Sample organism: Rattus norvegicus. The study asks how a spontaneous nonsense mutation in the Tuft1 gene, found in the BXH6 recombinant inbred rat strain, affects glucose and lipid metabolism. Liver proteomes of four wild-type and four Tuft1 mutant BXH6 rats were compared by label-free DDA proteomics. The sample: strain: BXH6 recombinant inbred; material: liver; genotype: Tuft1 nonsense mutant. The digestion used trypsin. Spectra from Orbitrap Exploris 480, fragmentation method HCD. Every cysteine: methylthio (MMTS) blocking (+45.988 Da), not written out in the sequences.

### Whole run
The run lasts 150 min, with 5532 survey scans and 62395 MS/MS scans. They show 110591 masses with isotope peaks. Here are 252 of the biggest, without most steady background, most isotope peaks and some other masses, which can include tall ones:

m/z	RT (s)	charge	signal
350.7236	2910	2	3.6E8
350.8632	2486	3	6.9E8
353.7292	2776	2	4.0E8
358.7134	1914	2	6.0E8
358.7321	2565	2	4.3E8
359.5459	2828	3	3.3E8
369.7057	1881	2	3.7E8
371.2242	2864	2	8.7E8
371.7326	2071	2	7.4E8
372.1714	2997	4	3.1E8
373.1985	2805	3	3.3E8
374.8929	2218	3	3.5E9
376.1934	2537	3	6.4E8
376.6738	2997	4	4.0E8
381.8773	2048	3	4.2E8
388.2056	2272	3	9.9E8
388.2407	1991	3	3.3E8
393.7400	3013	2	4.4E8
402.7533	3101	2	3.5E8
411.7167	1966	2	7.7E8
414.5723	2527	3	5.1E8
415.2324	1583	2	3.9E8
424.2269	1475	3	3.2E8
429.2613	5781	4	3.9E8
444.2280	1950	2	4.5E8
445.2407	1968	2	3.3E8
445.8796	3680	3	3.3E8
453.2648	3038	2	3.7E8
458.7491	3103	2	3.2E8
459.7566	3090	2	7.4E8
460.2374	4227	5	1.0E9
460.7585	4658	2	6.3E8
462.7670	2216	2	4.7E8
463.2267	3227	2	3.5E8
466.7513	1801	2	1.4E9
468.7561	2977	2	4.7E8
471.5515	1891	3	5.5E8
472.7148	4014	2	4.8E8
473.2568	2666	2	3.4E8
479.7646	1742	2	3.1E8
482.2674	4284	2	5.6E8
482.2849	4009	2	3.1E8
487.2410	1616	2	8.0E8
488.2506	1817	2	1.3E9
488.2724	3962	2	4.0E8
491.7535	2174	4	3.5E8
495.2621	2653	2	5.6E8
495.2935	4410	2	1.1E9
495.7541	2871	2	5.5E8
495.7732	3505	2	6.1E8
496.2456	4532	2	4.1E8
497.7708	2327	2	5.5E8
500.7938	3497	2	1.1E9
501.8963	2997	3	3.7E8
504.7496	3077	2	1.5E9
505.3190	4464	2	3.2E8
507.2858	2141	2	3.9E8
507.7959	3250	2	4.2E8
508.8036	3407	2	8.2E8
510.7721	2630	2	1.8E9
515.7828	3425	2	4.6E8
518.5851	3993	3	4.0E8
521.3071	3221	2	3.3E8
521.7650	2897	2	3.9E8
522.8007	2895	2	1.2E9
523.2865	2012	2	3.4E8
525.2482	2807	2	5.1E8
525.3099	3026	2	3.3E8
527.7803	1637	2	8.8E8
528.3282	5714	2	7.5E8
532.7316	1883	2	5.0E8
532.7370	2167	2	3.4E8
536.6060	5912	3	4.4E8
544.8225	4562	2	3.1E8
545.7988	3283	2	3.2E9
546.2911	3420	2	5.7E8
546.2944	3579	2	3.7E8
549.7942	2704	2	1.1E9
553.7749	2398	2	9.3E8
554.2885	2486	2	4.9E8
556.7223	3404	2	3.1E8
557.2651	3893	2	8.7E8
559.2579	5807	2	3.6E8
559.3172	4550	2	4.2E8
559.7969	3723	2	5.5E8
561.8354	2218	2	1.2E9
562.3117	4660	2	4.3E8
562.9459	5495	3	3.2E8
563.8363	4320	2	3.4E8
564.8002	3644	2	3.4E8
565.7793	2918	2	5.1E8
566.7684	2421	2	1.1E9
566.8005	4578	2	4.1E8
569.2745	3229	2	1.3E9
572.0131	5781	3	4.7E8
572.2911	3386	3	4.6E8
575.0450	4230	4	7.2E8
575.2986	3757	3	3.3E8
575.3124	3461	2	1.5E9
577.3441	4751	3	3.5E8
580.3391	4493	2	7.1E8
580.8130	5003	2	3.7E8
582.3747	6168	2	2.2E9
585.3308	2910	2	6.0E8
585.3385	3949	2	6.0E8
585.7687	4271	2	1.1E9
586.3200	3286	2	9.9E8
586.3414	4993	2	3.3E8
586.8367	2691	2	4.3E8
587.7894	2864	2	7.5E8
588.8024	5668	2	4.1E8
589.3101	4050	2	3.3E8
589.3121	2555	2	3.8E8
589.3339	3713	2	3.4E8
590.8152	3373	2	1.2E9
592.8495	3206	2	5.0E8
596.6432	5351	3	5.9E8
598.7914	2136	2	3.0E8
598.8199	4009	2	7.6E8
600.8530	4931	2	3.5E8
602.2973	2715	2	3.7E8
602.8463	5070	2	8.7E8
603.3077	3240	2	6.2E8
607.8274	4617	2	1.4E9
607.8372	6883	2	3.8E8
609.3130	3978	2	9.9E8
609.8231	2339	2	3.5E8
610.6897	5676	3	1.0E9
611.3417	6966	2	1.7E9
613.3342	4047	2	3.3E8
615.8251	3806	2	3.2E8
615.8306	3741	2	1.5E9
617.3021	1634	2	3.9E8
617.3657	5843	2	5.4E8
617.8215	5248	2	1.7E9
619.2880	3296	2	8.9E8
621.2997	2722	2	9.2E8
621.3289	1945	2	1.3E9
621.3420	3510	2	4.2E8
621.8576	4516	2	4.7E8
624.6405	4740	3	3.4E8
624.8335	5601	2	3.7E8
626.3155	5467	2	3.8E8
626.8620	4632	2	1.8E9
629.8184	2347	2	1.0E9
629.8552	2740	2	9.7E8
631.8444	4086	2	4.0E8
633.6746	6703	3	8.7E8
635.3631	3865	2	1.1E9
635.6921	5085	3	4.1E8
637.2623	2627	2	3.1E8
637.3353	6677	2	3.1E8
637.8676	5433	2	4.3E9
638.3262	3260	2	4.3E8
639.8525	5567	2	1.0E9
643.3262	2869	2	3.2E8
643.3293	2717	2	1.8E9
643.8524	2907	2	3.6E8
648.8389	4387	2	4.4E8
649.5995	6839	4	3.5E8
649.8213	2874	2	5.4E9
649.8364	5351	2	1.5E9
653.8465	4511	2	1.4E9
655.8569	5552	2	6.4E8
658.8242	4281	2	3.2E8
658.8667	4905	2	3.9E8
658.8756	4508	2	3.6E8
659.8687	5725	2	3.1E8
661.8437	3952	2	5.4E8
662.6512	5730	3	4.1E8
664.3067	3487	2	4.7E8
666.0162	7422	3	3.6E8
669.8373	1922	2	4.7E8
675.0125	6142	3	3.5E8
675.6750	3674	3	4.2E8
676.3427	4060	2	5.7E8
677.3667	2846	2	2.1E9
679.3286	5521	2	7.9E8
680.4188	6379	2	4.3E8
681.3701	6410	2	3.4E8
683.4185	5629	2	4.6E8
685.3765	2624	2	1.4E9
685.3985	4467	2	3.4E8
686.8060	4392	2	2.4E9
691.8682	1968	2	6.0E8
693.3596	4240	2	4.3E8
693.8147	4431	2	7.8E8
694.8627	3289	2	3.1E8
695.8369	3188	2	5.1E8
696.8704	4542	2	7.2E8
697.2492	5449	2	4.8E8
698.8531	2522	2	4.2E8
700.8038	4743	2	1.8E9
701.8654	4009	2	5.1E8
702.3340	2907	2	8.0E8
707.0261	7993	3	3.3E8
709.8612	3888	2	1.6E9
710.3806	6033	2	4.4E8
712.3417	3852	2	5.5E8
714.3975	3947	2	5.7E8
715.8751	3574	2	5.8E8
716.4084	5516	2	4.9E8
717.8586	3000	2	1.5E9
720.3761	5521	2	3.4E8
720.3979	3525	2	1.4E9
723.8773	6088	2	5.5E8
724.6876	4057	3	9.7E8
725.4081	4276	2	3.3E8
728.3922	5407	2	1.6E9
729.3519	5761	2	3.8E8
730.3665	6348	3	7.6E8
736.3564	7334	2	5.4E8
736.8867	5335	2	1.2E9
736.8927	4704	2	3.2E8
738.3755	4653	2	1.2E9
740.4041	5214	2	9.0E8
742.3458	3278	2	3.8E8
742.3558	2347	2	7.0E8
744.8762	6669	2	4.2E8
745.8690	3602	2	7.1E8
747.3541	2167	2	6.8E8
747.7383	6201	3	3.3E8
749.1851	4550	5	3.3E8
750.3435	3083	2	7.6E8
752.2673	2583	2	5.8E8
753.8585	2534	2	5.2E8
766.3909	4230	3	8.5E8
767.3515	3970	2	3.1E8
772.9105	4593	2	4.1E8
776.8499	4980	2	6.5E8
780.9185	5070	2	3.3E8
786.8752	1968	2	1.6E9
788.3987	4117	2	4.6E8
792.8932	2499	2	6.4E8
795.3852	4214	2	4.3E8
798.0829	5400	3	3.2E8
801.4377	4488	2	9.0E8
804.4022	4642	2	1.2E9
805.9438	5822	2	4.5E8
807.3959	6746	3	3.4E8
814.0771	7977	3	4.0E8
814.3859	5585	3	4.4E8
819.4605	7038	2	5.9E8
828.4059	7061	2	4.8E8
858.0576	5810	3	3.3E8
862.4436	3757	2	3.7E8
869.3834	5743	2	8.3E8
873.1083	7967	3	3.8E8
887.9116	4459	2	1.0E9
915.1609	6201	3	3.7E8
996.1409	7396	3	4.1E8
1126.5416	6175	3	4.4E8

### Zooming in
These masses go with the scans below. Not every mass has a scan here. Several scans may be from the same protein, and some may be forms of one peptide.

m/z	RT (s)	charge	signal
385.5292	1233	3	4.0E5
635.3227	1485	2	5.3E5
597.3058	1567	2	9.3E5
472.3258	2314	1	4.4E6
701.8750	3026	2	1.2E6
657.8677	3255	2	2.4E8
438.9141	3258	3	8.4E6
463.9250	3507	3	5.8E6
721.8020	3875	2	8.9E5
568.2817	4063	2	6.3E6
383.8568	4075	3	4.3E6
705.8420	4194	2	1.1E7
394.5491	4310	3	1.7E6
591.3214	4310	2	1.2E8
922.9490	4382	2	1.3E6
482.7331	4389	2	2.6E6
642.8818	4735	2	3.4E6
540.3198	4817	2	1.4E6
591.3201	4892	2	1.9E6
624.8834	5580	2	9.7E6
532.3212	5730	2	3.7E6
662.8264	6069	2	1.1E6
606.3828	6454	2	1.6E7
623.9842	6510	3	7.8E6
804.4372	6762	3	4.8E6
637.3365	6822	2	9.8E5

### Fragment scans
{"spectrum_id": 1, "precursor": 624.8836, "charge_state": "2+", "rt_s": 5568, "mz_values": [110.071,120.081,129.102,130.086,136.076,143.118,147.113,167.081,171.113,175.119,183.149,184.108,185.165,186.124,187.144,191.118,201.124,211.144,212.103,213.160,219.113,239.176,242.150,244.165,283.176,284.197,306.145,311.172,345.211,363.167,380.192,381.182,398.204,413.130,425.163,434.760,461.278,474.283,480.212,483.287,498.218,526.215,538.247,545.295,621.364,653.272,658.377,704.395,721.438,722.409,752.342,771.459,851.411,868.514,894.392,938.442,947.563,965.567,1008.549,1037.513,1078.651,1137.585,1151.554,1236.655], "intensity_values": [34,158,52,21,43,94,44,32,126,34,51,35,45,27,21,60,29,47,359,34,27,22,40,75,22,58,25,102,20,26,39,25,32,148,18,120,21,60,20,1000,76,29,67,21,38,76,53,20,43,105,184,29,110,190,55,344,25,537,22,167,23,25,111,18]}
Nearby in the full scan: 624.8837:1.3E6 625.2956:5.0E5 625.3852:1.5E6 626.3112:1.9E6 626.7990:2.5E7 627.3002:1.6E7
Top hit: GIIPPILAETPK, probability 99%
Marked peaks: 147.113 (y1 +K), 244.165 (y2 +P), 345.211 (y3 +T), 545.295 (y5 +AE), 658.377 (y6 +L), 771.459 (y7 +I), 868.514 (y8 +P), 434.760 (y8(2+)), 965.567 (y9 +P), 483.287 (y9(2+)), 1078.651 (y10 +I), 171.113 (b2 +GI), 284.197 (b3 +I), 129.102 (y1-H2O), 130.086 (y1-NH3), 947.563 (y9-H2O), 474.283 (y9-H2O(2+)), 143.118 (a2), 183.149 (internal IP-CO), 211.144 (internal IP), 621.364 (internal PPILAE)

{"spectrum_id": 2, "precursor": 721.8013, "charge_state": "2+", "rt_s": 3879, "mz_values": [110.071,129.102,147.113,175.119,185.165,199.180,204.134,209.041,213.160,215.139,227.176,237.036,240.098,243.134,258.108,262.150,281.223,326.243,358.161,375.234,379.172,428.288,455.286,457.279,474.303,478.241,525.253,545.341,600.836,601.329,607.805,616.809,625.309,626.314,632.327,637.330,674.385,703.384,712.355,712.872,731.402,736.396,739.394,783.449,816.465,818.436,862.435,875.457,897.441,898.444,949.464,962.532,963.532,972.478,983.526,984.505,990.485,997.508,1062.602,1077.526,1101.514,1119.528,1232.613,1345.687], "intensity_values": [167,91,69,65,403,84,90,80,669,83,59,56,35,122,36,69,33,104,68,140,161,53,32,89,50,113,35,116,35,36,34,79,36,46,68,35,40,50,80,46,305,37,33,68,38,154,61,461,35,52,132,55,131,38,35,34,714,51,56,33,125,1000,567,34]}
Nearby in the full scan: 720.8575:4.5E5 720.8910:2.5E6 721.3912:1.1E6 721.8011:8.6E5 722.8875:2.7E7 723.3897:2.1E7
Top hit: SCEQSMVEQLDK, probability 90%
Marked peaks: 147.113 (y1 +K), 632.327 (y5), 731.402 (y6 +V), 862.435 (y7 +M), 949.464 (y8 +S), 1077.526 (y9 +Q), 237.036 (b2 +SC), 129.102 (y1-H2O), 209.041 (a2)

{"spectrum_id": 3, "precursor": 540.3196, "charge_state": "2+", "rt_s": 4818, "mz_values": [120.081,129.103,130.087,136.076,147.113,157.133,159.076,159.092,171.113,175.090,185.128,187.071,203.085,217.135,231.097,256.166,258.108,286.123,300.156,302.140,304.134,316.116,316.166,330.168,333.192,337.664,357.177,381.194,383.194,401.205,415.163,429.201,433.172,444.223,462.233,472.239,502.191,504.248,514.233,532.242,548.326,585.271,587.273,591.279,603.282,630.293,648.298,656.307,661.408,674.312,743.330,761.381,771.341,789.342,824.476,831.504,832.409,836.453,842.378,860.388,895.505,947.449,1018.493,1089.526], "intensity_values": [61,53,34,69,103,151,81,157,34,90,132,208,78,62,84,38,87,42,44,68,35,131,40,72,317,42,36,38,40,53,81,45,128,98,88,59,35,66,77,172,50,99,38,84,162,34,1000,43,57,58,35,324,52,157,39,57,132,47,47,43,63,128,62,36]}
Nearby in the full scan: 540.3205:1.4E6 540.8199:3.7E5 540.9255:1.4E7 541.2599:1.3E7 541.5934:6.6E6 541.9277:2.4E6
Top hit: LAAYLLLM(ox)R, probability 90%
Marked peaks: 548.326 (y4), 661.408 (y5 +L), 824.476 (y6 +Y), 895.505 (y7 +A), 185.128 (b2 +LA), 256.166 (b3 +A), 831.504 (y7-CH4SO), 157.133 (a2), 136.076 (imm. Y)
Looks chimeric with: MATEVAADALGEEWK, charge 3, m/z 540.92; its peaks: 147.113 (y1), 203.085 (b2), 304.134 (b3), 333.192 (y2), 462.233 (y3), 532.242 (b5), 591.279 (y4), 603.282 (b6), 648.298 (y5), 761.381 (y6), 789.342 (b8), 860.388 (b9), 947.449 (y8), 1018.493 (y9), 1089.526 (y10)

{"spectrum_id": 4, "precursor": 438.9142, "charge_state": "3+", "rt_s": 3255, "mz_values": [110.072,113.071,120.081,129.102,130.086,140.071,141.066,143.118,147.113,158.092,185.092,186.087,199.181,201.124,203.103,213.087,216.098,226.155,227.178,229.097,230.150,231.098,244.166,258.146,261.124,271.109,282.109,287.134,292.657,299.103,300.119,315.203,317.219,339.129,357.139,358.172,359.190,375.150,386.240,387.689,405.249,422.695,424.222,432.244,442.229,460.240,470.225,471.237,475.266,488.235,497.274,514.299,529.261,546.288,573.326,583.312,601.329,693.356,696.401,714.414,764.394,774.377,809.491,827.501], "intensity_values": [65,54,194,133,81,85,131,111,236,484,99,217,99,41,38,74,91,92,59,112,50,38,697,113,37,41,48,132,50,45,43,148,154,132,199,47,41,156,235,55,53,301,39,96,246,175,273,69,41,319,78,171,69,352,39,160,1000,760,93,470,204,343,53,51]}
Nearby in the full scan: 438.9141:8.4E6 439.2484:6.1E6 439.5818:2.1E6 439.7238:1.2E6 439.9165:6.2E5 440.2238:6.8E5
Top hit: ETSGIILSQAAPK, probability 99%
Marked peaks: 147.113 (y1 +K), 244.166 (y2 +P), 315.203 (y3 +A), 386.240 (y4 +A), 514.299 (y5 +Q), 827.501 (y8 +ILS), 231.098 (b2 +ET), 375.150 (b4 +SG), 488.235 (b5 +I), 129.102 (y1-H2O), 130.086 (y1-NH3), 226.155 (y2-H2O), 497.274 (y5-NH3), 292.657 (y6-NH3(2+)), 809.491 (y8-H2O), 405.249 (y8-H2O(2+)), 213.087 (b2-H2O), 300.119 (b3-H2O), 357.139 (b4-H2O), 470.225 (b5-H2O), 583.312 (b6-H2O), 203.103 (a2), 460.240 (a5), 201.124 (internal LS), 216.098 (internal SQ), 258.146 (internal SGI), 287.134 (internal SQA), 358.172 (internal SQAA), 359.190 (internal TSGI)

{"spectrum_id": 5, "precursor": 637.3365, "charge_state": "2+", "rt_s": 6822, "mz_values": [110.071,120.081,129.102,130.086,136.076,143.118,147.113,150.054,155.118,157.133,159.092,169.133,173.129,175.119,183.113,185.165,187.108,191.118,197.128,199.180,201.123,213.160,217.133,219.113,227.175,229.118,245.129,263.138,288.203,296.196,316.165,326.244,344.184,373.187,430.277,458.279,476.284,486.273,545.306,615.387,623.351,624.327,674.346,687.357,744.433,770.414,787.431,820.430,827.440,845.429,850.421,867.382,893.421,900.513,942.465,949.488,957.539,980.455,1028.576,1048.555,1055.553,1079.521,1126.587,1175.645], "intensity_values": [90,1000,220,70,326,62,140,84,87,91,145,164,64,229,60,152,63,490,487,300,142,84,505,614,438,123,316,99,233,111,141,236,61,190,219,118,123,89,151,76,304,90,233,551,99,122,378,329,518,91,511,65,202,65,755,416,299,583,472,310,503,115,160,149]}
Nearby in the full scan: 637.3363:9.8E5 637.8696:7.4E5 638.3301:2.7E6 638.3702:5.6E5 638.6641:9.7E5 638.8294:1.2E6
Top hit: FALDGFFSTIR, probability 99%
Marked peaks: 175.119 (y1 +R), 288.203 (y2 +I), 476.284 (y4 +ST), 623.351 (y5 +F), 770.414 (y6 +F), 827.440 (y7 +G), 942.465 (y8 +D), 1055.553 (y9 +L), 1126.587 (y10 +A), 219.113 (b2 +FA), 191.118 (a2), 120.081 (imm. F)

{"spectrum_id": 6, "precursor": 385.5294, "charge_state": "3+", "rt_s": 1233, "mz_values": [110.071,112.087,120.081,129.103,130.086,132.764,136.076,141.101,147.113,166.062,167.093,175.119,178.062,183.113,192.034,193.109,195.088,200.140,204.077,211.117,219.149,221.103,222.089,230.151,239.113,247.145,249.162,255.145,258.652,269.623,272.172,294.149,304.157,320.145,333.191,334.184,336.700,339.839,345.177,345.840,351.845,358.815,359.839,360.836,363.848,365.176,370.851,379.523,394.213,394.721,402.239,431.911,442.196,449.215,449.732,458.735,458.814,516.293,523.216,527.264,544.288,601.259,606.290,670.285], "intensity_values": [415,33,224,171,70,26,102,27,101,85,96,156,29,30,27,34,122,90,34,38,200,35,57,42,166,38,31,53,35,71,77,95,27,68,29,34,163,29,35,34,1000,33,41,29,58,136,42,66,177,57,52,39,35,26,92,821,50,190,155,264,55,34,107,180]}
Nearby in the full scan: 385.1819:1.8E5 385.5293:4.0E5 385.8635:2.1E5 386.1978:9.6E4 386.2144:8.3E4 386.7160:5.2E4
Top hit: THEDRPFPR, probability 99%
Marked peaks: 175.119 (y1 +R), 272.172 (y2 +P), 516.293 (y4 +PF), 258.652 (y4(2+)), 336.700 (y5(2+) +R), 394.213 (y6(2+) +D), 458.735 (y7(2+) +E), 527.264 (y8(2+) +H), 351.845 (y8(3+)), 239.113 (b2 +TH), 320.145 (b5(2+) +EDR), 255.145 (y2-NH3), 449.732 (y7-H2O(2+)), 221.103 (b2-H2O), 211.117 (a2), 379.523 (p-H2O(3+)), 110.071 (imm. H), 112.087 (imm. R-NH3), 120.081 (imm. F)

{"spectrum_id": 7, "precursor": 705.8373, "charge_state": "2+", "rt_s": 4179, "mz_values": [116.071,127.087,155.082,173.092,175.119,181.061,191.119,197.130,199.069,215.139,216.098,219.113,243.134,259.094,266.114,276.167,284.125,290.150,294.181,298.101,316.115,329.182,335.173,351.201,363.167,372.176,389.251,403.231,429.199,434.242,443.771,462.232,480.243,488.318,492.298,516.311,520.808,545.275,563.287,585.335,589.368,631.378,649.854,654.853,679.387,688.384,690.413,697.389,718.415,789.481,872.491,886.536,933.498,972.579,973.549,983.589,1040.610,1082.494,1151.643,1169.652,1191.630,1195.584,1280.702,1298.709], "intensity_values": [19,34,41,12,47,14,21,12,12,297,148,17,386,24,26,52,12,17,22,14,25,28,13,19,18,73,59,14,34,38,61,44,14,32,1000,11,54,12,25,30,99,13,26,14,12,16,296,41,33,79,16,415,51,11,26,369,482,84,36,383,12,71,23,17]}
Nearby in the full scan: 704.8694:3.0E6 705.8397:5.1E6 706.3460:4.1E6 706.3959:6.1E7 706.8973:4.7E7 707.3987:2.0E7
Top hit: SQLCSQSLEITR, probability 90%
Marked peaks: 175.119 (y1 +R), 276.167 (y2 +T), 389.251 (y3 +I), 631.378 (y5 +LE), 718.415 (y6 +S), 933.498 (y8 +SQ), 1082.494 (y9 +C), 1195.584 (y10 +L), 216.098 (b2 +SQ), 329.182 (b3 +L), 199.069 (b2-NH3)
Looks chimeric with: LEEGPPVTTVLTR, charge 2, m/z 706.40; its peaks: 243.134 (b2), 372.176 (b3), 429.199 (b4), 488.318 (y4), 589.368 (y5), 690.413 (y6), 789.481 (y7), 886.536 (y8), 983.589 (y9), 1040.610 (y10), 1169.652 (y11)

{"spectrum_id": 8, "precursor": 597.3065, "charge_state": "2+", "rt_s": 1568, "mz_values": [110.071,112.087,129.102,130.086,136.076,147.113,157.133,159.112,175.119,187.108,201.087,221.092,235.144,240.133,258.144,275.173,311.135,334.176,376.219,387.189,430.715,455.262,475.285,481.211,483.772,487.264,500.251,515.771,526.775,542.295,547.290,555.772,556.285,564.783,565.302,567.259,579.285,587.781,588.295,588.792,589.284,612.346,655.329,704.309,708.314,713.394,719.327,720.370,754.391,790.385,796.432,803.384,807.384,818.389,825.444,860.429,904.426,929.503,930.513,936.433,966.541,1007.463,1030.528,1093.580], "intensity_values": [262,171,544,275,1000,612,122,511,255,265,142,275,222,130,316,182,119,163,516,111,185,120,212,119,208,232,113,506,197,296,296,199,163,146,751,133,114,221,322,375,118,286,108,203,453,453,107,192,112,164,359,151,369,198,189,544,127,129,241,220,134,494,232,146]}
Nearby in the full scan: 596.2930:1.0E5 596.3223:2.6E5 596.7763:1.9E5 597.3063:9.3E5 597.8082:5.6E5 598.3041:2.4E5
Top hit: YGIM(ox)THVTQK, probability 99%
Marked peaks: 147.113 (y1 +K), 275.173 (y2 +Q), 376.219 (y3 +T), 475.285 (y4 +V), 612.346 (y5 +H), 713.394 (y6 +T), 860.429 (y7 +M(ox)), 430.715 (y7(2+)), 487.264 (y8(2+) +I), 1030.528 (y9 +G), 515.771 (y9(2+)), 221.092 (b2 +YG), 334.176 (b3 +I), 481.211 (b4 +M(ox)), 818.389 (b7 +THV), 129.102 (y1-H2O), 130.086 (y1-NH3), 258.144 (y2-NH3), 796.432 (y7-CH4SO), 455.262 (y8-CH4SO(2+)), 966.541 (y9-CH4SO), 483.772 (y9-CH4SO(2+)), 754.391 (b7-CH4SO), 565.302 (p-CH4SO(2+)), 588.295 (p-H2O(2+)), 588.792 (p-NH3(2+)), 110.071 (imm. H), 136.076 (imm. Y)

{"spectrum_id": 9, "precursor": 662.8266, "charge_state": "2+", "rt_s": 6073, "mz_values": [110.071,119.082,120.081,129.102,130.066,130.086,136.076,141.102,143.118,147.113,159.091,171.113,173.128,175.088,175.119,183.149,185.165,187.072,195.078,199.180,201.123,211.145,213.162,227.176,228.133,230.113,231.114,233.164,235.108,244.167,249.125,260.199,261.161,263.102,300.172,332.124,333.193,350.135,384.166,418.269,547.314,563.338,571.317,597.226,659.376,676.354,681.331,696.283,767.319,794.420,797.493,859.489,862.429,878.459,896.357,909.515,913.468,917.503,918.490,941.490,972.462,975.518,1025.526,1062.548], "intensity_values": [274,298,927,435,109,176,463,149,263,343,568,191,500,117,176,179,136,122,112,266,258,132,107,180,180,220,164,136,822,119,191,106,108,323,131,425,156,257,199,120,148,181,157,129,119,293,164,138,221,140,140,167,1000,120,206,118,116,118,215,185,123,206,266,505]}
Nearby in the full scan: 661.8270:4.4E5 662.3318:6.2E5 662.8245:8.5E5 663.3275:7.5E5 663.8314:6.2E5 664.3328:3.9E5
Top hit: DFSIWEETGLK, probability 99%
Marked peaks: 147.113 (y1 +K), 260.199 (y2 +L), 418.269 (y4 +TG), 547.314 (y5 +E), 676.354 (y6 +E), 862.429 (y7 +W), 975.518 (y8 +I), 1062.548 (y9 +S), 263.102 (b2 +DF), 350.135 (b3 +S), 129.102 (y1-H2O), 130.086 (y1-NH3), 332.124 (b3-H2O), 235.108 (a2), 143.118 (internal GL-CO), 171.113 (internal GL), 173.128 (internal SI-CO), 201.123 (internal SI), 300.172 (internal IW), 120.081 (imm. F), 159.091 (imm. W)

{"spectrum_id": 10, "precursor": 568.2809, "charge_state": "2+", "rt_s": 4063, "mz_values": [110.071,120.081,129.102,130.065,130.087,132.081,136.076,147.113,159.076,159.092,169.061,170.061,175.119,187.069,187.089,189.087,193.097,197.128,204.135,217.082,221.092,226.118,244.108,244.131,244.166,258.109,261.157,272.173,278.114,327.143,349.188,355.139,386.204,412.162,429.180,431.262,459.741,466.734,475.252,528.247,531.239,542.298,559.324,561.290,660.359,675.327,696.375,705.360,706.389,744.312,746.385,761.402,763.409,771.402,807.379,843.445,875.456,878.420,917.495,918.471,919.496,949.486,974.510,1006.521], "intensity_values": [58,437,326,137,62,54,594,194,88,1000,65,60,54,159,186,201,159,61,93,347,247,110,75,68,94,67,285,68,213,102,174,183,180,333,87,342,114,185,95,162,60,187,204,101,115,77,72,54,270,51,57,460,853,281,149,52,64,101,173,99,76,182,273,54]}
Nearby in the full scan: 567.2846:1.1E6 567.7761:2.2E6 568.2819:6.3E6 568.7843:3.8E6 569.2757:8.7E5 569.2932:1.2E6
Top hit: EGWGFQGLNK, probability 99%
Marked peaks: 147.113 (y1 +K), 261.157 (y2 +N), 431.262 (y4 +GL), 559.324 (y5 +Q), 706.389 (y6 +F), 763.409 (y7 +G), 949.486 (y8 +W), 475.252 (y8(2+)), 1006.521 (y9 +G), 187.069 (b2 +EG), 129.102 (y1-H2O), 130.087 (y1-NH3), 244.131 (y2-NH3), 542.298 (y5-NH3), 746.385 (y7-NH3), 466.734 (y8-NH3(2+)), 169.061 (b2-H2O), 355.139 (b3-H2O), 412.162 (b4-H2O), 744.312 (b7-H2O), 159.076 (a2), 244.108 (internal GW), 120.081 (imm. F), 159.092 (imm. W)

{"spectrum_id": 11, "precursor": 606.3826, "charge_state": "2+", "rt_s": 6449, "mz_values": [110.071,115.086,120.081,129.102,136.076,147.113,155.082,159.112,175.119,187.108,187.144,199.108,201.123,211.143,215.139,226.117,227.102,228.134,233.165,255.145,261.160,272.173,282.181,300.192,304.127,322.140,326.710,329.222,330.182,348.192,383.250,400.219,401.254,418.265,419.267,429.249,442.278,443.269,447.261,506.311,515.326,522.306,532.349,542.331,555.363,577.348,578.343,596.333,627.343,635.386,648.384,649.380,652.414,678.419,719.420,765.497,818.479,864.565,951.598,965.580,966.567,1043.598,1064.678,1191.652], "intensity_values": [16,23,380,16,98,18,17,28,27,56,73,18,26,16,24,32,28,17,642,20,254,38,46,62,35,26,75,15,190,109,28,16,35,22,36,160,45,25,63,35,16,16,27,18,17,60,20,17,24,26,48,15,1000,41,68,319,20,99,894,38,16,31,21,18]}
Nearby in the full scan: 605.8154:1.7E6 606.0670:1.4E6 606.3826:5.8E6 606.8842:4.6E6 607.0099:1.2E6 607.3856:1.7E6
Top hit: FISVLPLGLPR, probability 99%
Marked peaks: 175.119 (y1 +R), 272.173 (y2 +P), 442.278 (y4 +GL), 555.363 (y5 +L), 652.414 (y6 +P), 326.710 (y6(2+)), 765.497 (y7 +L), 383.250 (y7(2+)), 864.565 (y8 +V), 951.598 (y9 +S), 1064.678 (y10 +I), 261.160 (b2 +FI), 348.192 (b3 +S), 447.261 (b4 +V), 255.145 (y2-NH3), 635.386 (y6-NH3), 330.182 (b3-H2O), 429.249 (b4-H2O), 542.331 (b5-H2O), 233.165 (a2), 419.267 (a4), 159.112 (internal SV-CO), 187.108 (internal SV), 201.123 (internal IS), 211.143 (internal LP), 282.181 (internal ISV-H2O), 300.192 (internal ISV), 120.081 (imm. F)

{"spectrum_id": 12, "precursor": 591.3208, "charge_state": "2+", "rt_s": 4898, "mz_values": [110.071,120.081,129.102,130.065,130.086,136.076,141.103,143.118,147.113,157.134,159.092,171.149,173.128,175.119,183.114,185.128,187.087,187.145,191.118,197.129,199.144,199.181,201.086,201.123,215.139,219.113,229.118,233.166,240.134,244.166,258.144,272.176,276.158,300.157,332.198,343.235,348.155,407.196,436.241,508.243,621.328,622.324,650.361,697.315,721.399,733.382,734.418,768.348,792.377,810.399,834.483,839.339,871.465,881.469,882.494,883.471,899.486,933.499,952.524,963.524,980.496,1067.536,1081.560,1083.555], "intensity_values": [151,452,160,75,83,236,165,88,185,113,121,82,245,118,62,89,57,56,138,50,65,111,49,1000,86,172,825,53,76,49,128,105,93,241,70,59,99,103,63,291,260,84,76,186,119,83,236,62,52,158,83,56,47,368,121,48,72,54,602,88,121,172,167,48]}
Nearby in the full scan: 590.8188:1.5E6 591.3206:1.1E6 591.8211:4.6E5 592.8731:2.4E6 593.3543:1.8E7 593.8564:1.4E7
Top hit: VEAFLITMEK as its M+1 isotope, probability 90%
Marked peaks: 147.113 (y1 +K), 276.158 (y2 +E), 407.196 (y3 +M), 508.243 (y4 +T), 621.328 (y5 +I), 734.418 (y6 +L), 952.524 (y8 +AF), 1081.560 (y9 +E), 229.118 (b2 +VE), 300.157 (b3 +A), 129.102 (y1-H2O), 130.086 (y1-NH3), 258.144 (y2-H2O), 201.123 (a2), 187.145 (internal IT-CO), 197.129 (internal IT-H2O), 201.086 (internal EA), 215.139 (internal IT), 332.198 (internal AFL), 120.081 (imm. F)
Looks chimeric with: FAELAQIYAR, charge 2, m/z 591.32; its peaks: 175.119 (y1), 219.113 (b2), 348.155 (b3), 650.361 (y5), 721.399 (y6), 834.483 (y7), 963.524 (y8)

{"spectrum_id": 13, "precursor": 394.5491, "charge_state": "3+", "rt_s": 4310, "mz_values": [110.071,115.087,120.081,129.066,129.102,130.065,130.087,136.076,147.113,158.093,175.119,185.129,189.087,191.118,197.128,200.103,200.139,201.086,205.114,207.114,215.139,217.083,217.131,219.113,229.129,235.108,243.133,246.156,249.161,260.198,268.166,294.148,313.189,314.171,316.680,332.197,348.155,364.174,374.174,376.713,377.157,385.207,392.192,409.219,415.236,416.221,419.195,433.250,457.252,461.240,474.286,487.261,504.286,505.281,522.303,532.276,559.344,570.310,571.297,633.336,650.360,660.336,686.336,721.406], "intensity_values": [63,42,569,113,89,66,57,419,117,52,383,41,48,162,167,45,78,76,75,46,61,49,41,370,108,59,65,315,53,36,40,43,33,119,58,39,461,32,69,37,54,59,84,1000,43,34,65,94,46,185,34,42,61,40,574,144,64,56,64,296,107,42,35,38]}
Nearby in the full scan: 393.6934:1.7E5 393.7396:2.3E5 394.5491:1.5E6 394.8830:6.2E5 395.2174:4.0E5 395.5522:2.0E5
Top hit: FAELAQIYAR, probability 99%
Marked peaks: 175.119 (y1 +R), 246.156 (y2 +A), 409.219 (y3 +Y), 205.114 (y3(2+)), 522.303 (y4 +I), 650.360 (y5 +Q), 721.406 (y6 +A), 219.113 (b2 +FA), 348.155 (b3 +E), 461.240 (b4 +L), 532.276 (b5 +A), 660.336 (b6 +Q), 158.093 (y1-NH3), 229.129 (y2-NH3), 392.192 (y3-NH3), 505.281 (y4-NH3), 633.336 (y5-NH3), 191.118 (a2), 185.129 (internal LA), 200.103 (internal AQ), 201.086 (internal AE), 207.114 (internal YA-CO), 215.139 (internal EL-CO), 235.108 (internal YA), 243.133 (internal EL), 313.189 (internal LAQ), 314.171 (internal AEL), 385.207 (internal AELA), 120.081 (imm. F), 136.076 (imm. Y)

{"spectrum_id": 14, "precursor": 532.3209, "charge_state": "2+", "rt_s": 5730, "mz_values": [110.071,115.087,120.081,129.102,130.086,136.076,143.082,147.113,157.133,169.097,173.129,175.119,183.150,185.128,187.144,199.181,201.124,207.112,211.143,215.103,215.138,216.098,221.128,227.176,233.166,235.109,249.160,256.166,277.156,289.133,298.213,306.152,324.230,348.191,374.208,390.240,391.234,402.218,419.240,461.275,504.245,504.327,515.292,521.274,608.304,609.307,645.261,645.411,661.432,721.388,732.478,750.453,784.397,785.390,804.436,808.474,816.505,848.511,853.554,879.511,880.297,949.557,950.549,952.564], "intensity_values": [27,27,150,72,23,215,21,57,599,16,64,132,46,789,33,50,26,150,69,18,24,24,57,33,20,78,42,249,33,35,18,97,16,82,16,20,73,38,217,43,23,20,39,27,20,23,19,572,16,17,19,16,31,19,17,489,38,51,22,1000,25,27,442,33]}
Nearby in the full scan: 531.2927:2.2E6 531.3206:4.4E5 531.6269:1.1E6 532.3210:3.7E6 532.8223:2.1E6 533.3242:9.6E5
Compared with scan 3, this peptide measures about 16.00 Da lighter. The peaks in common include scan 3's b2 and b3. Moved by the same mass: that scan's y5 to 645.411, y6 to 808.474, y7 to 879.511.
Top hit: LAAYLLLMR, probability 99%
Marked peaks: 175.119 (y1 +R), 419.240 (y3 +LM), 645.411 (y5 +LL), 808.474 (y6 +Y), 879.511 (y7 +A), 950.549 (y8 +A), 185.128 (b2 +LA), 256.166 (b3 +A), 289.133 (y2-NH3), 402.218 (y3-NH3), 157.133 (a2), 115.087 (internal AA-CO), 143.082 (internal AA), 199.181 (internal LL-CO), 207.112 (internal AY-CO), 227.176 (internal LL), 235.109 (internal AY), 249.160 (internal YL-CO), 277.156 (internal YL), 348.191 (internal AYL), 390.240 (internal YLL), 461.275 (internal AYLL), 136.076 (imm. Y)

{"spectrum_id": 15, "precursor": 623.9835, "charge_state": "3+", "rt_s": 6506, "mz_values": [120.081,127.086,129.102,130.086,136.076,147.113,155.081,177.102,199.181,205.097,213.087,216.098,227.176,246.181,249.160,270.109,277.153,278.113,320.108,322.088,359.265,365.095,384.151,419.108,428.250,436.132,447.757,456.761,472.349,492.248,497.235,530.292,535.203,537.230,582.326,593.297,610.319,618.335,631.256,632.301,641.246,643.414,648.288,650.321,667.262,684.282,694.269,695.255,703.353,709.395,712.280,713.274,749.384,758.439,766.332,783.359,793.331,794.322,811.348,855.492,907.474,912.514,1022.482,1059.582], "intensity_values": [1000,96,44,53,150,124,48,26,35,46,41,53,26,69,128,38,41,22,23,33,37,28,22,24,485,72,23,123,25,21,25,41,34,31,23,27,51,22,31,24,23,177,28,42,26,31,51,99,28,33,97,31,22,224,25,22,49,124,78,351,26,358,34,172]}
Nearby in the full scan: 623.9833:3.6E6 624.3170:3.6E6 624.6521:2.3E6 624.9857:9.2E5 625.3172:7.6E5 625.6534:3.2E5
Top hit: LYNTCAVFGPDGNLLVK, probability 99%
Marked peaks: 147.113 (y1 +K), 246.181 (y2 +V), 359.265 (y3 +L), 472.349 (y4 +L), 643.414 (y6 +GN), 758.439 (y7 +D), 855.492 (y8 +P), 428.250 (y8(2+)), 912.514 (y9 +G), 456.761 (y9(2+)), 1059.582 (y10 +F), 530.292 (y10(2+)), 277.153 (b2 +LY), 492.248 (b4 +NT), 641.246 (b5 +C), 712.280 (b6 +A), 811.348 (b7 +V), 129.102 (y1-H2O), 130.086 (y1-NH3), 447.757 (y9-H2O(2+)), 694.269 (b6-H2O), 695.255 (b6-NH3), 793.331 (b7-H2O), 794.322 (b7-NH3), 249.160 (a2), 684.282 (a6), 127.086 (internal GP-CO), 155.081 (internal GP), 177.102 (internal FG-CO), 199.181 (internal LL-CO), 205.097 (internal FG), 213.087 (internal PD), 216.098 (internal NT), 227.176 (internal LL), 270.109 (internal GPD), 278.113 (internal YN), 320.108 (internal CAV), 322.088 (internal TCA), 365.095 (internal NTC), 384.151 (internal PDGN), 436.132 (internal NTCA), 497.235 (internal PDGNL), 610.319 (internal PDGNLL), 120.081 (imm. F), 136.076 (imm. Y)

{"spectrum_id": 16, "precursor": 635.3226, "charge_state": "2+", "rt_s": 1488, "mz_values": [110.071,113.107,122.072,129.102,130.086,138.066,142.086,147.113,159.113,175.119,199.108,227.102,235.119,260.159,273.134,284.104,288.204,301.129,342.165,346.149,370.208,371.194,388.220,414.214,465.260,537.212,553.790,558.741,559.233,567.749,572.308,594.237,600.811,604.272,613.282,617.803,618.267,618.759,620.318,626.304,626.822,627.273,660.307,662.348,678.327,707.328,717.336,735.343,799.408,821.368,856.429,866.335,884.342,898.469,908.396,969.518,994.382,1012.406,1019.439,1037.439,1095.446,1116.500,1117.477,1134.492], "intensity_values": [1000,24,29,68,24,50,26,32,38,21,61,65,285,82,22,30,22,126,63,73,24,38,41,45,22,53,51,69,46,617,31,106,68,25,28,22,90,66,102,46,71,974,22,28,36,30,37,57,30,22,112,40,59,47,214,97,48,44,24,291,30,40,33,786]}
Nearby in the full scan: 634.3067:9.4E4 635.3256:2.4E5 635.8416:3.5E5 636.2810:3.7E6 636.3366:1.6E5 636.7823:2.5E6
Top hit: YHLGHASSELR, probability 99%
Marked peaks: 175.119 (y1 +R), 288.204 (y2 +L), 662.348 (y6), 799.408 (y7 +H), 856.429 (y8 +G), 969.518 (y9 +L), 553.790 (y10(2+) +H), 301.129 (b2 +YH), 414.214 (b3 +L), 273.134 (a2), 110.071 (imm. H)

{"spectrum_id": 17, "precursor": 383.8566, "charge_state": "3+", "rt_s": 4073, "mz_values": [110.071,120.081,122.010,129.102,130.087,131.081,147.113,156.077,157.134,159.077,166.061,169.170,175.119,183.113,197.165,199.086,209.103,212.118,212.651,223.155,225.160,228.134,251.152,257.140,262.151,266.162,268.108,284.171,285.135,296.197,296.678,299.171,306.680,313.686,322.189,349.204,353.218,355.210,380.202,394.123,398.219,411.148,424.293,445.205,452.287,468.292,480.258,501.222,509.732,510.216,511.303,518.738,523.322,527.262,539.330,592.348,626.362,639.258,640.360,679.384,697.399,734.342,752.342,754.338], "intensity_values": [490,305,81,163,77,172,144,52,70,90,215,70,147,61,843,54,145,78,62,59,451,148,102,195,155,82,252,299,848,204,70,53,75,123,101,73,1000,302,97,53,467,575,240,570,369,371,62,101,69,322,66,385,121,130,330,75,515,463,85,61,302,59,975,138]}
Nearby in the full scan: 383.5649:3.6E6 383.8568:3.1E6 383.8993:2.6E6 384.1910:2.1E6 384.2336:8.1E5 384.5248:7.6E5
Top hit: IFHLEVCSR, probability 99%
Marked peaks: 175.119 (y1 +R), 262.151 (y2 +S), 411.148 (y3 +C), 510.216 (y4 +V), 639.258 (y5 +E), 752.342 (y6 +L), 445.205 (y7(2+) +H), 518.738 (y8(2+) +F), 398.219 (b3 +IFH), 511.303 (b4 +L), 394.123 (y3-NH3), 509.732 (y8-H2O(2+)), 527.262 (internal FHLE), 110.071 (imm. H), 120.081 (imm. F)

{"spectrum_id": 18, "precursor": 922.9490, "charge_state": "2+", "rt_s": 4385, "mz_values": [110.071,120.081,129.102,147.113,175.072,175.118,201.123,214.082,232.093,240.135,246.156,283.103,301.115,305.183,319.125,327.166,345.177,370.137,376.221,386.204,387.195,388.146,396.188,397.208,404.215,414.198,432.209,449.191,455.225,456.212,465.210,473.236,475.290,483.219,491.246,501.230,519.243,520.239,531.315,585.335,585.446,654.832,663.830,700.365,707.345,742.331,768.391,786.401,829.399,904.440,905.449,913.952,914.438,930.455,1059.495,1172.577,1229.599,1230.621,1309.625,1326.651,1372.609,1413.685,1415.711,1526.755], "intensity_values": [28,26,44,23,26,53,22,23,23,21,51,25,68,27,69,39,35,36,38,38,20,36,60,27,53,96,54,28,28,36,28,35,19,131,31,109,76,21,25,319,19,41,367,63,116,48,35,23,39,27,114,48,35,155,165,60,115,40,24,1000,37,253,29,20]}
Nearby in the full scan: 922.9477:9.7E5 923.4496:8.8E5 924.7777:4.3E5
Top hit: SSGSLSPGLETEDPLEAR, probability 99%
Marked peaks: 175.118 (y1 +R), 246.156 (y2 +A), 585.335 (y5 +PLE), 700.365 (y6 +D), 829.399 (y7 +E), 930.455 (y8 +T), 1059.495 (y9 +E), 1172.577 (y10 +L), 1229.599 (y11 +G), 1326.651 (y12 +P), 663.830 (y12(2+)), 1413.685 (y13 +S), 707.345 (y13(2+)), 1526.755 (y14 +L), 175.072 (b2 +SS), 232.093 (b3 +G), 319.125 (b4 +S), 432.209 (b5 +L), 519.243 (b6 +S), 786.401 (b9 +PGL), 1309.625 (y12-NH3), 214.082 (b3-H2O), 301.115 (b4-H2O), 414.198 (b5-H2O), 501.230 (b6-H2O), 768.391 (b9-H2O), 404.215 (a5), 491.246 (a6), 914.438 (p-NH3(2+)), 201.123 (internal SL), 345.177 (internal SGSL), 397.208 (internal PGLE)

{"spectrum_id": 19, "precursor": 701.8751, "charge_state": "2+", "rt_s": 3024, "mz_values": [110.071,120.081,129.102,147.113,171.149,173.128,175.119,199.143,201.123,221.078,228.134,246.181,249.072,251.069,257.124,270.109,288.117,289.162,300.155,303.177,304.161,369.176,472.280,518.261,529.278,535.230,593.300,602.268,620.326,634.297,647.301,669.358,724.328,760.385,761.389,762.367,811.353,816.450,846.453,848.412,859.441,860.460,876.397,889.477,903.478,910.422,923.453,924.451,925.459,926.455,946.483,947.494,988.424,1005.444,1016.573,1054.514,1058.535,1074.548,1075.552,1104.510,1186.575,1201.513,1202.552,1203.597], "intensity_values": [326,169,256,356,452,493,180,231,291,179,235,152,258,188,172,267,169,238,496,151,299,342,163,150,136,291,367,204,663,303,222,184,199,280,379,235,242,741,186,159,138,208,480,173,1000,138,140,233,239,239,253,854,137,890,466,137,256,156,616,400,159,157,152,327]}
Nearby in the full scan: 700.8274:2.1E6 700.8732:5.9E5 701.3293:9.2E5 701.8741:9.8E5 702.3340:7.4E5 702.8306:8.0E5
Top hit: EASVLSPVPTSSTK, probability 90%
Marked peaks: 147.113 (y1 +K), 620.326 (y6), 816.450 (y8 +PV), 903.478 (y9 +S), 1016.573 (y10 +L), 288.117 (b3 +EAS), 129.102 (y1-H2O), 270.109 (b3-H2O), 369.176 (b4-H2O)
Looks chimeric with: VVQQSVLEVDER, charge 2, m/z 700.87; its peaks: 175.119 (y1), 199.143 (b2), 304.161 (y2), 518.261 (y4), 647.301 (y5), 760.385 (y6), 946.483 (y8), 1074.548 (y9)

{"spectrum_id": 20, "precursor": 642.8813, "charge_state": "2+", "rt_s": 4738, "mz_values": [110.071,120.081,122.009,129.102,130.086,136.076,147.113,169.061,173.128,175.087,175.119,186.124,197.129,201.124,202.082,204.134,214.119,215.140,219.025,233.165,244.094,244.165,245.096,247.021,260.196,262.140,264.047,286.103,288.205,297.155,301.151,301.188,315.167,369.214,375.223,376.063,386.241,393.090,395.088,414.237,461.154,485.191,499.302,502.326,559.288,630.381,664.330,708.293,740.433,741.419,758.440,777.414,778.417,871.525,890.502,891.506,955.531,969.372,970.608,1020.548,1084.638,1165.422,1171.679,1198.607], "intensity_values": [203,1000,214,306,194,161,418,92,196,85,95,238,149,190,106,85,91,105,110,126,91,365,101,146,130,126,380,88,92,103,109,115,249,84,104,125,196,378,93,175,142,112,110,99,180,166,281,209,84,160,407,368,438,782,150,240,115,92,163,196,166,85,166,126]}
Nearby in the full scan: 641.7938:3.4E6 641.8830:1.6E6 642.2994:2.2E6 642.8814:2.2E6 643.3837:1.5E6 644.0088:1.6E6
Top hit: LSNVLQQIEIK, probability 99%
Marked peaks: 147.113 (y1 +K), 260.196 (y2 +I), 502.326 (y4 +IE), 630.381 (y5 +Q), 758.440 (y6 +Q), 871.525 (y7 +L), 970.608 (y8 +V), 1084.638 (y9 +N), 1171.679 (y10 +S), 201.124 (b2 +LS), 315.167 (b3 +N), 414.237 (b4 +V), 129.102 (y1-H2O), 130.086 (y1-NH3), 740.433 (y6-H2O), 741.419 (y6-NH3), 297.155 (b3-H2O), 173.128 (a2), 386.241 (a4), 301.151 (internal SNV)

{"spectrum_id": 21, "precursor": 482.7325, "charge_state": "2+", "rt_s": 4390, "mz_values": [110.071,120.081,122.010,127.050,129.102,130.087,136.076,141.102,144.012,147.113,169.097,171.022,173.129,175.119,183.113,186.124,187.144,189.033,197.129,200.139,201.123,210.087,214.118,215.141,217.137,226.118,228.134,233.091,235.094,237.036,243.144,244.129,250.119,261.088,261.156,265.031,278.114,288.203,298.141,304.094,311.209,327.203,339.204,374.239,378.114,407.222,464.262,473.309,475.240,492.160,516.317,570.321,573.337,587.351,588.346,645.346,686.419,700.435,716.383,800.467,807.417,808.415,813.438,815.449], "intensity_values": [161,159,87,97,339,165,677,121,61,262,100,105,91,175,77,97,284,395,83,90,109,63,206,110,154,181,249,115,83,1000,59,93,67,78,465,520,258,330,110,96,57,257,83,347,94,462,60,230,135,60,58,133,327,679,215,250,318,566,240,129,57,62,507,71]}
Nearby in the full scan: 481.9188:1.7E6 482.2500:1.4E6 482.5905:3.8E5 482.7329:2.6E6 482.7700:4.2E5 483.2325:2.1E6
Top hit: DCLNVLNK, probability 99%
Marked peaks: 147.113 (y1 +K), 261.156 (y2 +N), 374.239 (y3 +L), 473.309 (y4 +V), 587.351 (y5 +N), 700.435 (y6 +L), 265.031 (b2 +DC), 378.114 (b3 +L), 492.160 (b4 +N), 129.102 (y1-H2O), 130.087 (y1-NH3), 243.144 (y2-H2O), 244.129 (y2-NH3), 570.321 (y5-NH3), 237.036 (a2), 327.203 (internal LNV)
Looks chimeric with: GDMITLPAGIYHR, charge 3, m/z 481.92; its peaks: 175.119 (y1), 304.094 (b3), 475.240 (y3), 645.346 (y5), 716.383 (y6), 813.438 (y7)

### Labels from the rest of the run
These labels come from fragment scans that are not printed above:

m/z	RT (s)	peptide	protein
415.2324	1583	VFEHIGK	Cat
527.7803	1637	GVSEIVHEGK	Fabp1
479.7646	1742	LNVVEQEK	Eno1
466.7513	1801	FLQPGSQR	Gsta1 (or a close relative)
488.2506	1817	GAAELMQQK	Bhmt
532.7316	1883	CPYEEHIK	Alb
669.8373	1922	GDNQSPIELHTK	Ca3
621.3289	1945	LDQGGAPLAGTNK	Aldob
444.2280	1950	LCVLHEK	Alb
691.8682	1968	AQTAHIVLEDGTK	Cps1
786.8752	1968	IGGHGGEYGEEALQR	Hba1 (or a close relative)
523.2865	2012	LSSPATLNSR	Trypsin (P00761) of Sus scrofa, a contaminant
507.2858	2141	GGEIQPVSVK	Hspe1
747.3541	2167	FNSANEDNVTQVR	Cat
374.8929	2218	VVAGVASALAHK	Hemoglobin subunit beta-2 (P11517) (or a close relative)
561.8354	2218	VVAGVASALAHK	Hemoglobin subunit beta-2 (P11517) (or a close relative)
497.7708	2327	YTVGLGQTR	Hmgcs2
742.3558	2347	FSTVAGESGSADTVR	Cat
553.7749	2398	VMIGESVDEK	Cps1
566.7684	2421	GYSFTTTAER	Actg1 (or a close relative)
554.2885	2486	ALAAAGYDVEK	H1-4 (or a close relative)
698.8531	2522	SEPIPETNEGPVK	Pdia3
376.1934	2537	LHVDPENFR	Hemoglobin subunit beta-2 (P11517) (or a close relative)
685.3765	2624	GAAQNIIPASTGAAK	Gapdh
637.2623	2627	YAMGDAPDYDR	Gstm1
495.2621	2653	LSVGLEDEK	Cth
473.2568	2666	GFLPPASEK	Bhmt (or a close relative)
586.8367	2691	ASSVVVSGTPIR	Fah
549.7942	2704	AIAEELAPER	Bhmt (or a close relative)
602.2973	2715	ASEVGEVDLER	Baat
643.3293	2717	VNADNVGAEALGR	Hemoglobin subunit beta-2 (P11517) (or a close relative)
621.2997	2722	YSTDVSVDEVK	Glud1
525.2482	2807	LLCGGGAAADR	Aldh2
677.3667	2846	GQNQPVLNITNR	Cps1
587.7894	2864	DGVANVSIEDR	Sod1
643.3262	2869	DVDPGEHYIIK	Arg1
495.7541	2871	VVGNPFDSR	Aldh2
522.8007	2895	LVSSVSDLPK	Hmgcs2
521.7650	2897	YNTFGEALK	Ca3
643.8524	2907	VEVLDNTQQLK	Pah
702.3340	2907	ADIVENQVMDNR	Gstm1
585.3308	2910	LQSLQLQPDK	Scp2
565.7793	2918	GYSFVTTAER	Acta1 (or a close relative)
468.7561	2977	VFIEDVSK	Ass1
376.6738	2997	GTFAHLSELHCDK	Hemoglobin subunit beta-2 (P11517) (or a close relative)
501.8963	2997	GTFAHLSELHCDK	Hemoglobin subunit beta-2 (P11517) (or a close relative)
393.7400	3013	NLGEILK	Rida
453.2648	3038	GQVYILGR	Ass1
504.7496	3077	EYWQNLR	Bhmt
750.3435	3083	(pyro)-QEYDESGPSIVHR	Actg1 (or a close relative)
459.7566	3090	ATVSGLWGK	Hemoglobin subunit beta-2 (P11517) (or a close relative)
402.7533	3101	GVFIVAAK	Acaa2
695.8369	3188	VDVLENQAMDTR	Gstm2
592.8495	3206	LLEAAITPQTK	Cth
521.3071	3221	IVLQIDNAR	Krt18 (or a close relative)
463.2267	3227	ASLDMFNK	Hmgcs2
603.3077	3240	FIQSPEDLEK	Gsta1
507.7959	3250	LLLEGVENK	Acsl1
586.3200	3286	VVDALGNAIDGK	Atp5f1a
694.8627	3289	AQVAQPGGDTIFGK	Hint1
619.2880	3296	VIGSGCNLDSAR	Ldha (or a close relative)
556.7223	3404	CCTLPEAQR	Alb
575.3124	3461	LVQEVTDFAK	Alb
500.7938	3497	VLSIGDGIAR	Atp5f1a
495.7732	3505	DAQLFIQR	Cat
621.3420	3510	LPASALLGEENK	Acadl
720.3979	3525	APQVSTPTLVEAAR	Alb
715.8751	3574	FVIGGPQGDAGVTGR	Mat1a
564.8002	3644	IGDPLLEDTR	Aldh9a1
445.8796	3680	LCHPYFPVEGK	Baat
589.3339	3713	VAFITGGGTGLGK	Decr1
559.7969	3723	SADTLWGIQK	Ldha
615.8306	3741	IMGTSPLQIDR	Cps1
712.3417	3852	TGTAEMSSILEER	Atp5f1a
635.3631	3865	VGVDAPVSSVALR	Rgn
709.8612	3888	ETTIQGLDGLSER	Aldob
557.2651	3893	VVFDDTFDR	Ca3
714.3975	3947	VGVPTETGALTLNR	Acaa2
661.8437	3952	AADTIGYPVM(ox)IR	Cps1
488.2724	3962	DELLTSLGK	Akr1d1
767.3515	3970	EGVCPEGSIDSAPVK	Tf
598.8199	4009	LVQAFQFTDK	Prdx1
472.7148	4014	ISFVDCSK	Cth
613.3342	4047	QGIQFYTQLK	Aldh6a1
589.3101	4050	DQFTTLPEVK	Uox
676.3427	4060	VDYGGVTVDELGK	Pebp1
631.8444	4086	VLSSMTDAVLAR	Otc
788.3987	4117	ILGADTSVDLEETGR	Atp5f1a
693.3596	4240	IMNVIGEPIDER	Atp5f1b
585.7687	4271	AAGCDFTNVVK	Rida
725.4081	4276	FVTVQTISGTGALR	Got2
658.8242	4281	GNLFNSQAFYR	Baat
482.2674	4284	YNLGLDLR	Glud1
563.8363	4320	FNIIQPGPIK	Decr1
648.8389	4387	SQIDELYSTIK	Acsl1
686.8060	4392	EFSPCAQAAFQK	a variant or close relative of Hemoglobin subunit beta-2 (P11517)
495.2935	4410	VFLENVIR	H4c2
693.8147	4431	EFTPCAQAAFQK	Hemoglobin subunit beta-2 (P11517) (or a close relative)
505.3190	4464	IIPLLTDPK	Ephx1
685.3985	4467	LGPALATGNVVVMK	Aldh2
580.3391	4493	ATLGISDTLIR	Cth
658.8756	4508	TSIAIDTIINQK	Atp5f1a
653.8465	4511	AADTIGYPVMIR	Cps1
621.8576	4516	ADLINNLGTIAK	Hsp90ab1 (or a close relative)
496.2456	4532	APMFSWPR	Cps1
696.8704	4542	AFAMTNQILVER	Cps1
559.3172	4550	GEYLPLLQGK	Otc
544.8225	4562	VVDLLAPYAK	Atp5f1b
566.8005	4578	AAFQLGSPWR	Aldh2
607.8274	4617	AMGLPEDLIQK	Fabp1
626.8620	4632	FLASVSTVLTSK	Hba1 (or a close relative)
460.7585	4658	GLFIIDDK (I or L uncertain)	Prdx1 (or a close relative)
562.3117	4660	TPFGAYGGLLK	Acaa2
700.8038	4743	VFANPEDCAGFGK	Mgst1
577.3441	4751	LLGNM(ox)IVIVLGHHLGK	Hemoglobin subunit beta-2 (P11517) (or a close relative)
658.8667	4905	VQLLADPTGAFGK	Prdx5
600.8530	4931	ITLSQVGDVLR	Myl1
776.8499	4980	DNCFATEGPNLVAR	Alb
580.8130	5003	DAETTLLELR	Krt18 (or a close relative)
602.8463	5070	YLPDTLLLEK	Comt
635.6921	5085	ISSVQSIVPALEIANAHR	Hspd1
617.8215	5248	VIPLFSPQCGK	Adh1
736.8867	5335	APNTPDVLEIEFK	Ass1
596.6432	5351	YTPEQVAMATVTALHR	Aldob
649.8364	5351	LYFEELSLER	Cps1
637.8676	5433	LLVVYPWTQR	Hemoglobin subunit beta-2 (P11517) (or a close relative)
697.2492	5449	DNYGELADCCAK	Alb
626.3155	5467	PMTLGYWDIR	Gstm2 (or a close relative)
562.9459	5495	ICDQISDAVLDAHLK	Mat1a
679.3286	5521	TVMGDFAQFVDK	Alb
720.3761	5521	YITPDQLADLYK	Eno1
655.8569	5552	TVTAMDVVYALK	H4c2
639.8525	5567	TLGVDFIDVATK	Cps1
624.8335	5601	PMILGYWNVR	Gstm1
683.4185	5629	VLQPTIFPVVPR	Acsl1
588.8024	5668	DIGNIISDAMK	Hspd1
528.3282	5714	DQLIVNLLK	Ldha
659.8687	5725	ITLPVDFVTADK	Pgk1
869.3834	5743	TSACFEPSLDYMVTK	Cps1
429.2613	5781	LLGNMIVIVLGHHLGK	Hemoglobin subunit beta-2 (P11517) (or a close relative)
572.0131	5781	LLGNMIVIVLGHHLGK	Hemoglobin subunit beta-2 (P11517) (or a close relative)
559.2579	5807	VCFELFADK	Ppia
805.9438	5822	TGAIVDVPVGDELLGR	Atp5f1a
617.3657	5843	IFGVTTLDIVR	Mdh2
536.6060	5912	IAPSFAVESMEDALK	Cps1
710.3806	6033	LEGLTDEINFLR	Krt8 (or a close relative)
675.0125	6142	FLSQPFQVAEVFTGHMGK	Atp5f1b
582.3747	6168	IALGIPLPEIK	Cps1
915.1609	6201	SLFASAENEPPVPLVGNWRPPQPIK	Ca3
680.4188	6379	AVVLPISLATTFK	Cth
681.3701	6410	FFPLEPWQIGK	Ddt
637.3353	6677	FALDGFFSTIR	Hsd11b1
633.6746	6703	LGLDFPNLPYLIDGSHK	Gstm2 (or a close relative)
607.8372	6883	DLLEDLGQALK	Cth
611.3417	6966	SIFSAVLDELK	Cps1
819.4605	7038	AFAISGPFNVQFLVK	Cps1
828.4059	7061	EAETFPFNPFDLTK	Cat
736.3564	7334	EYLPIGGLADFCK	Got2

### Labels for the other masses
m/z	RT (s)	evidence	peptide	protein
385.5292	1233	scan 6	THEDRPFPR	Kif1b
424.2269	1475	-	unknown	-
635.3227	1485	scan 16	YHLGHASSELR	Apob
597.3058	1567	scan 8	YGIM(ox)THVTQK	Apob
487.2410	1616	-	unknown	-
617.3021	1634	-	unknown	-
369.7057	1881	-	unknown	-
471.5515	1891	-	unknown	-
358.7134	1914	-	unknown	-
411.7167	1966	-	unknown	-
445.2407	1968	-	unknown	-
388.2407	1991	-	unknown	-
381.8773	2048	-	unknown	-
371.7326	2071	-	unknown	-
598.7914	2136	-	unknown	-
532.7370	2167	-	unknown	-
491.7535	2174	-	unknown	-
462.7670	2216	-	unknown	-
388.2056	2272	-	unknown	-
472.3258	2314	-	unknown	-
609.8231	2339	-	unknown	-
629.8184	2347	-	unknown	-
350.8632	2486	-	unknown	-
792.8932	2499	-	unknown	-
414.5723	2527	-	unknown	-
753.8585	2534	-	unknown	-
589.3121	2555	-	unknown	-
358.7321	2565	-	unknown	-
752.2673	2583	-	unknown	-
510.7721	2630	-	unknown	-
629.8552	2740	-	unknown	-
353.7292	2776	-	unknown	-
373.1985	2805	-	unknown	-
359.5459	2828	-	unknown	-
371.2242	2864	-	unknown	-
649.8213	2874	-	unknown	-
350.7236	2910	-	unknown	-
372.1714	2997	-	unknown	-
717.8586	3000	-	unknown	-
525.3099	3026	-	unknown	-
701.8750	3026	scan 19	EASVLSPVPTSSTK	Naca
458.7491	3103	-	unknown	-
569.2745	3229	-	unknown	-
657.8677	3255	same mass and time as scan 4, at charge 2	ETSGIILSQAAPK	Hsd11b1
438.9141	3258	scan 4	ETSGIILSQAAPK	Hsd11b1
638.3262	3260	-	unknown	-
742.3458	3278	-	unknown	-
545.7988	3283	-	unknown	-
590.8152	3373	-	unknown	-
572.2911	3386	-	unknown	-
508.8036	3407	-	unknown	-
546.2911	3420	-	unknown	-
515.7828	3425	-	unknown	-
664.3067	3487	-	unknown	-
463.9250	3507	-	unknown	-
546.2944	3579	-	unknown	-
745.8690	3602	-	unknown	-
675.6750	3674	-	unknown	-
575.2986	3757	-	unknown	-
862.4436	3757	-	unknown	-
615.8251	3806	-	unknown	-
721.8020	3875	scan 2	SCEQSMVEQLDK	Bccip
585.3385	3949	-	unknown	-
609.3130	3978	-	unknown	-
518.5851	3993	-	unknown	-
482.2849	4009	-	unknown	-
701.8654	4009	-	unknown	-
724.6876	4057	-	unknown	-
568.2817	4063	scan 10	EGWGFQGLNK	Slc25a21
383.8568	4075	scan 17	IFHLEVCSR	Stam
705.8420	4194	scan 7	SQLCSQSLEITR	Uso1
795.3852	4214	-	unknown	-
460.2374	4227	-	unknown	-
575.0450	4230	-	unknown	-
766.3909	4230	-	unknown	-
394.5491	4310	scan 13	FAELAQIYAR	Nit2
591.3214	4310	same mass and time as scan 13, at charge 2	FAELAQIYAR	Nit2
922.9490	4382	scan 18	SSGSLSPGLETEDPLEAR	Tnks1bp1
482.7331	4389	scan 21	DCLNVLNK	Pfdn5
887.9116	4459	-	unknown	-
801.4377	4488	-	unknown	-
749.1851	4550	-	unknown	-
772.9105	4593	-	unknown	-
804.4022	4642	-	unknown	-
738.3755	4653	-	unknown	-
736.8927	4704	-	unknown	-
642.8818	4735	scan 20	LSNVLQQIEIK	Apob
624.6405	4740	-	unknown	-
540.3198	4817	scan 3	LAAYLLLM(ox)R	Apob
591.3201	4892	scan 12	VEAFLITMEK as its M+1 isotope	Ide
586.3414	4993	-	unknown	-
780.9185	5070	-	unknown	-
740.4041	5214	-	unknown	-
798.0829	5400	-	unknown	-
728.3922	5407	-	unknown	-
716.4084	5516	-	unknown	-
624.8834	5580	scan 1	GIIPPILAETPK	Slc25a21
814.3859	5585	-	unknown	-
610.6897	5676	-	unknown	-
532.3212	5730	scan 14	LAAYLLLMR	Apob
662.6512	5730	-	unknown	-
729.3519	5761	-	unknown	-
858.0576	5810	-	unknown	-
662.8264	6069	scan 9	DFSIWEETGLK	Apob
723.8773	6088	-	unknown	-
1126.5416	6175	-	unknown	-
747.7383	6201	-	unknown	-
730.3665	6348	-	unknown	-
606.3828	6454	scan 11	FISVLPLGLPR	Cyp2t1
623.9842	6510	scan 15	LYNTCAVFGPDGNLLVK	Nit2
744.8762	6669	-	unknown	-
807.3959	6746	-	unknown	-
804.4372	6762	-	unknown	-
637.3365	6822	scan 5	FALDGFFSTIR	Hsd11b1
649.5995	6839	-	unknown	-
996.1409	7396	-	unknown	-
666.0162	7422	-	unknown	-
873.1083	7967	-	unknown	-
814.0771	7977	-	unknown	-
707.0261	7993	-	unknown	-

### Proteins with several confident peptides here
- Scans 1 and 10: 2 peptides of Mitochondrial 2-oxodicarboxylate carrier (Slc25a21, Q99JD3). These scans cover residues 74-85 and 160-169 of its 298 residues.
- Scans 3, 8, 9, 14, 16 and 20: 5 peptides of Apolipoprotein B-100 (Apob, Q7TMA5). These scans cover residues 263-272, 547-555, 2344-2354, 3111-3121 and 4021-4031 of its 4743 residues.
- Scans 4 and 5: 2 peptides of 11-beta-hydroxysteroid dehydrogenase 1 (Hsd11b1, P16232). These scans cover residues 184-194 and 222-234 of its 288 residues.
- Scans 13 and 15: 2 peptides of Omega-amidase NIT2 (Nit2, Q497B0). These scans cover residues 93-109 and 158-167 of its 276 residues.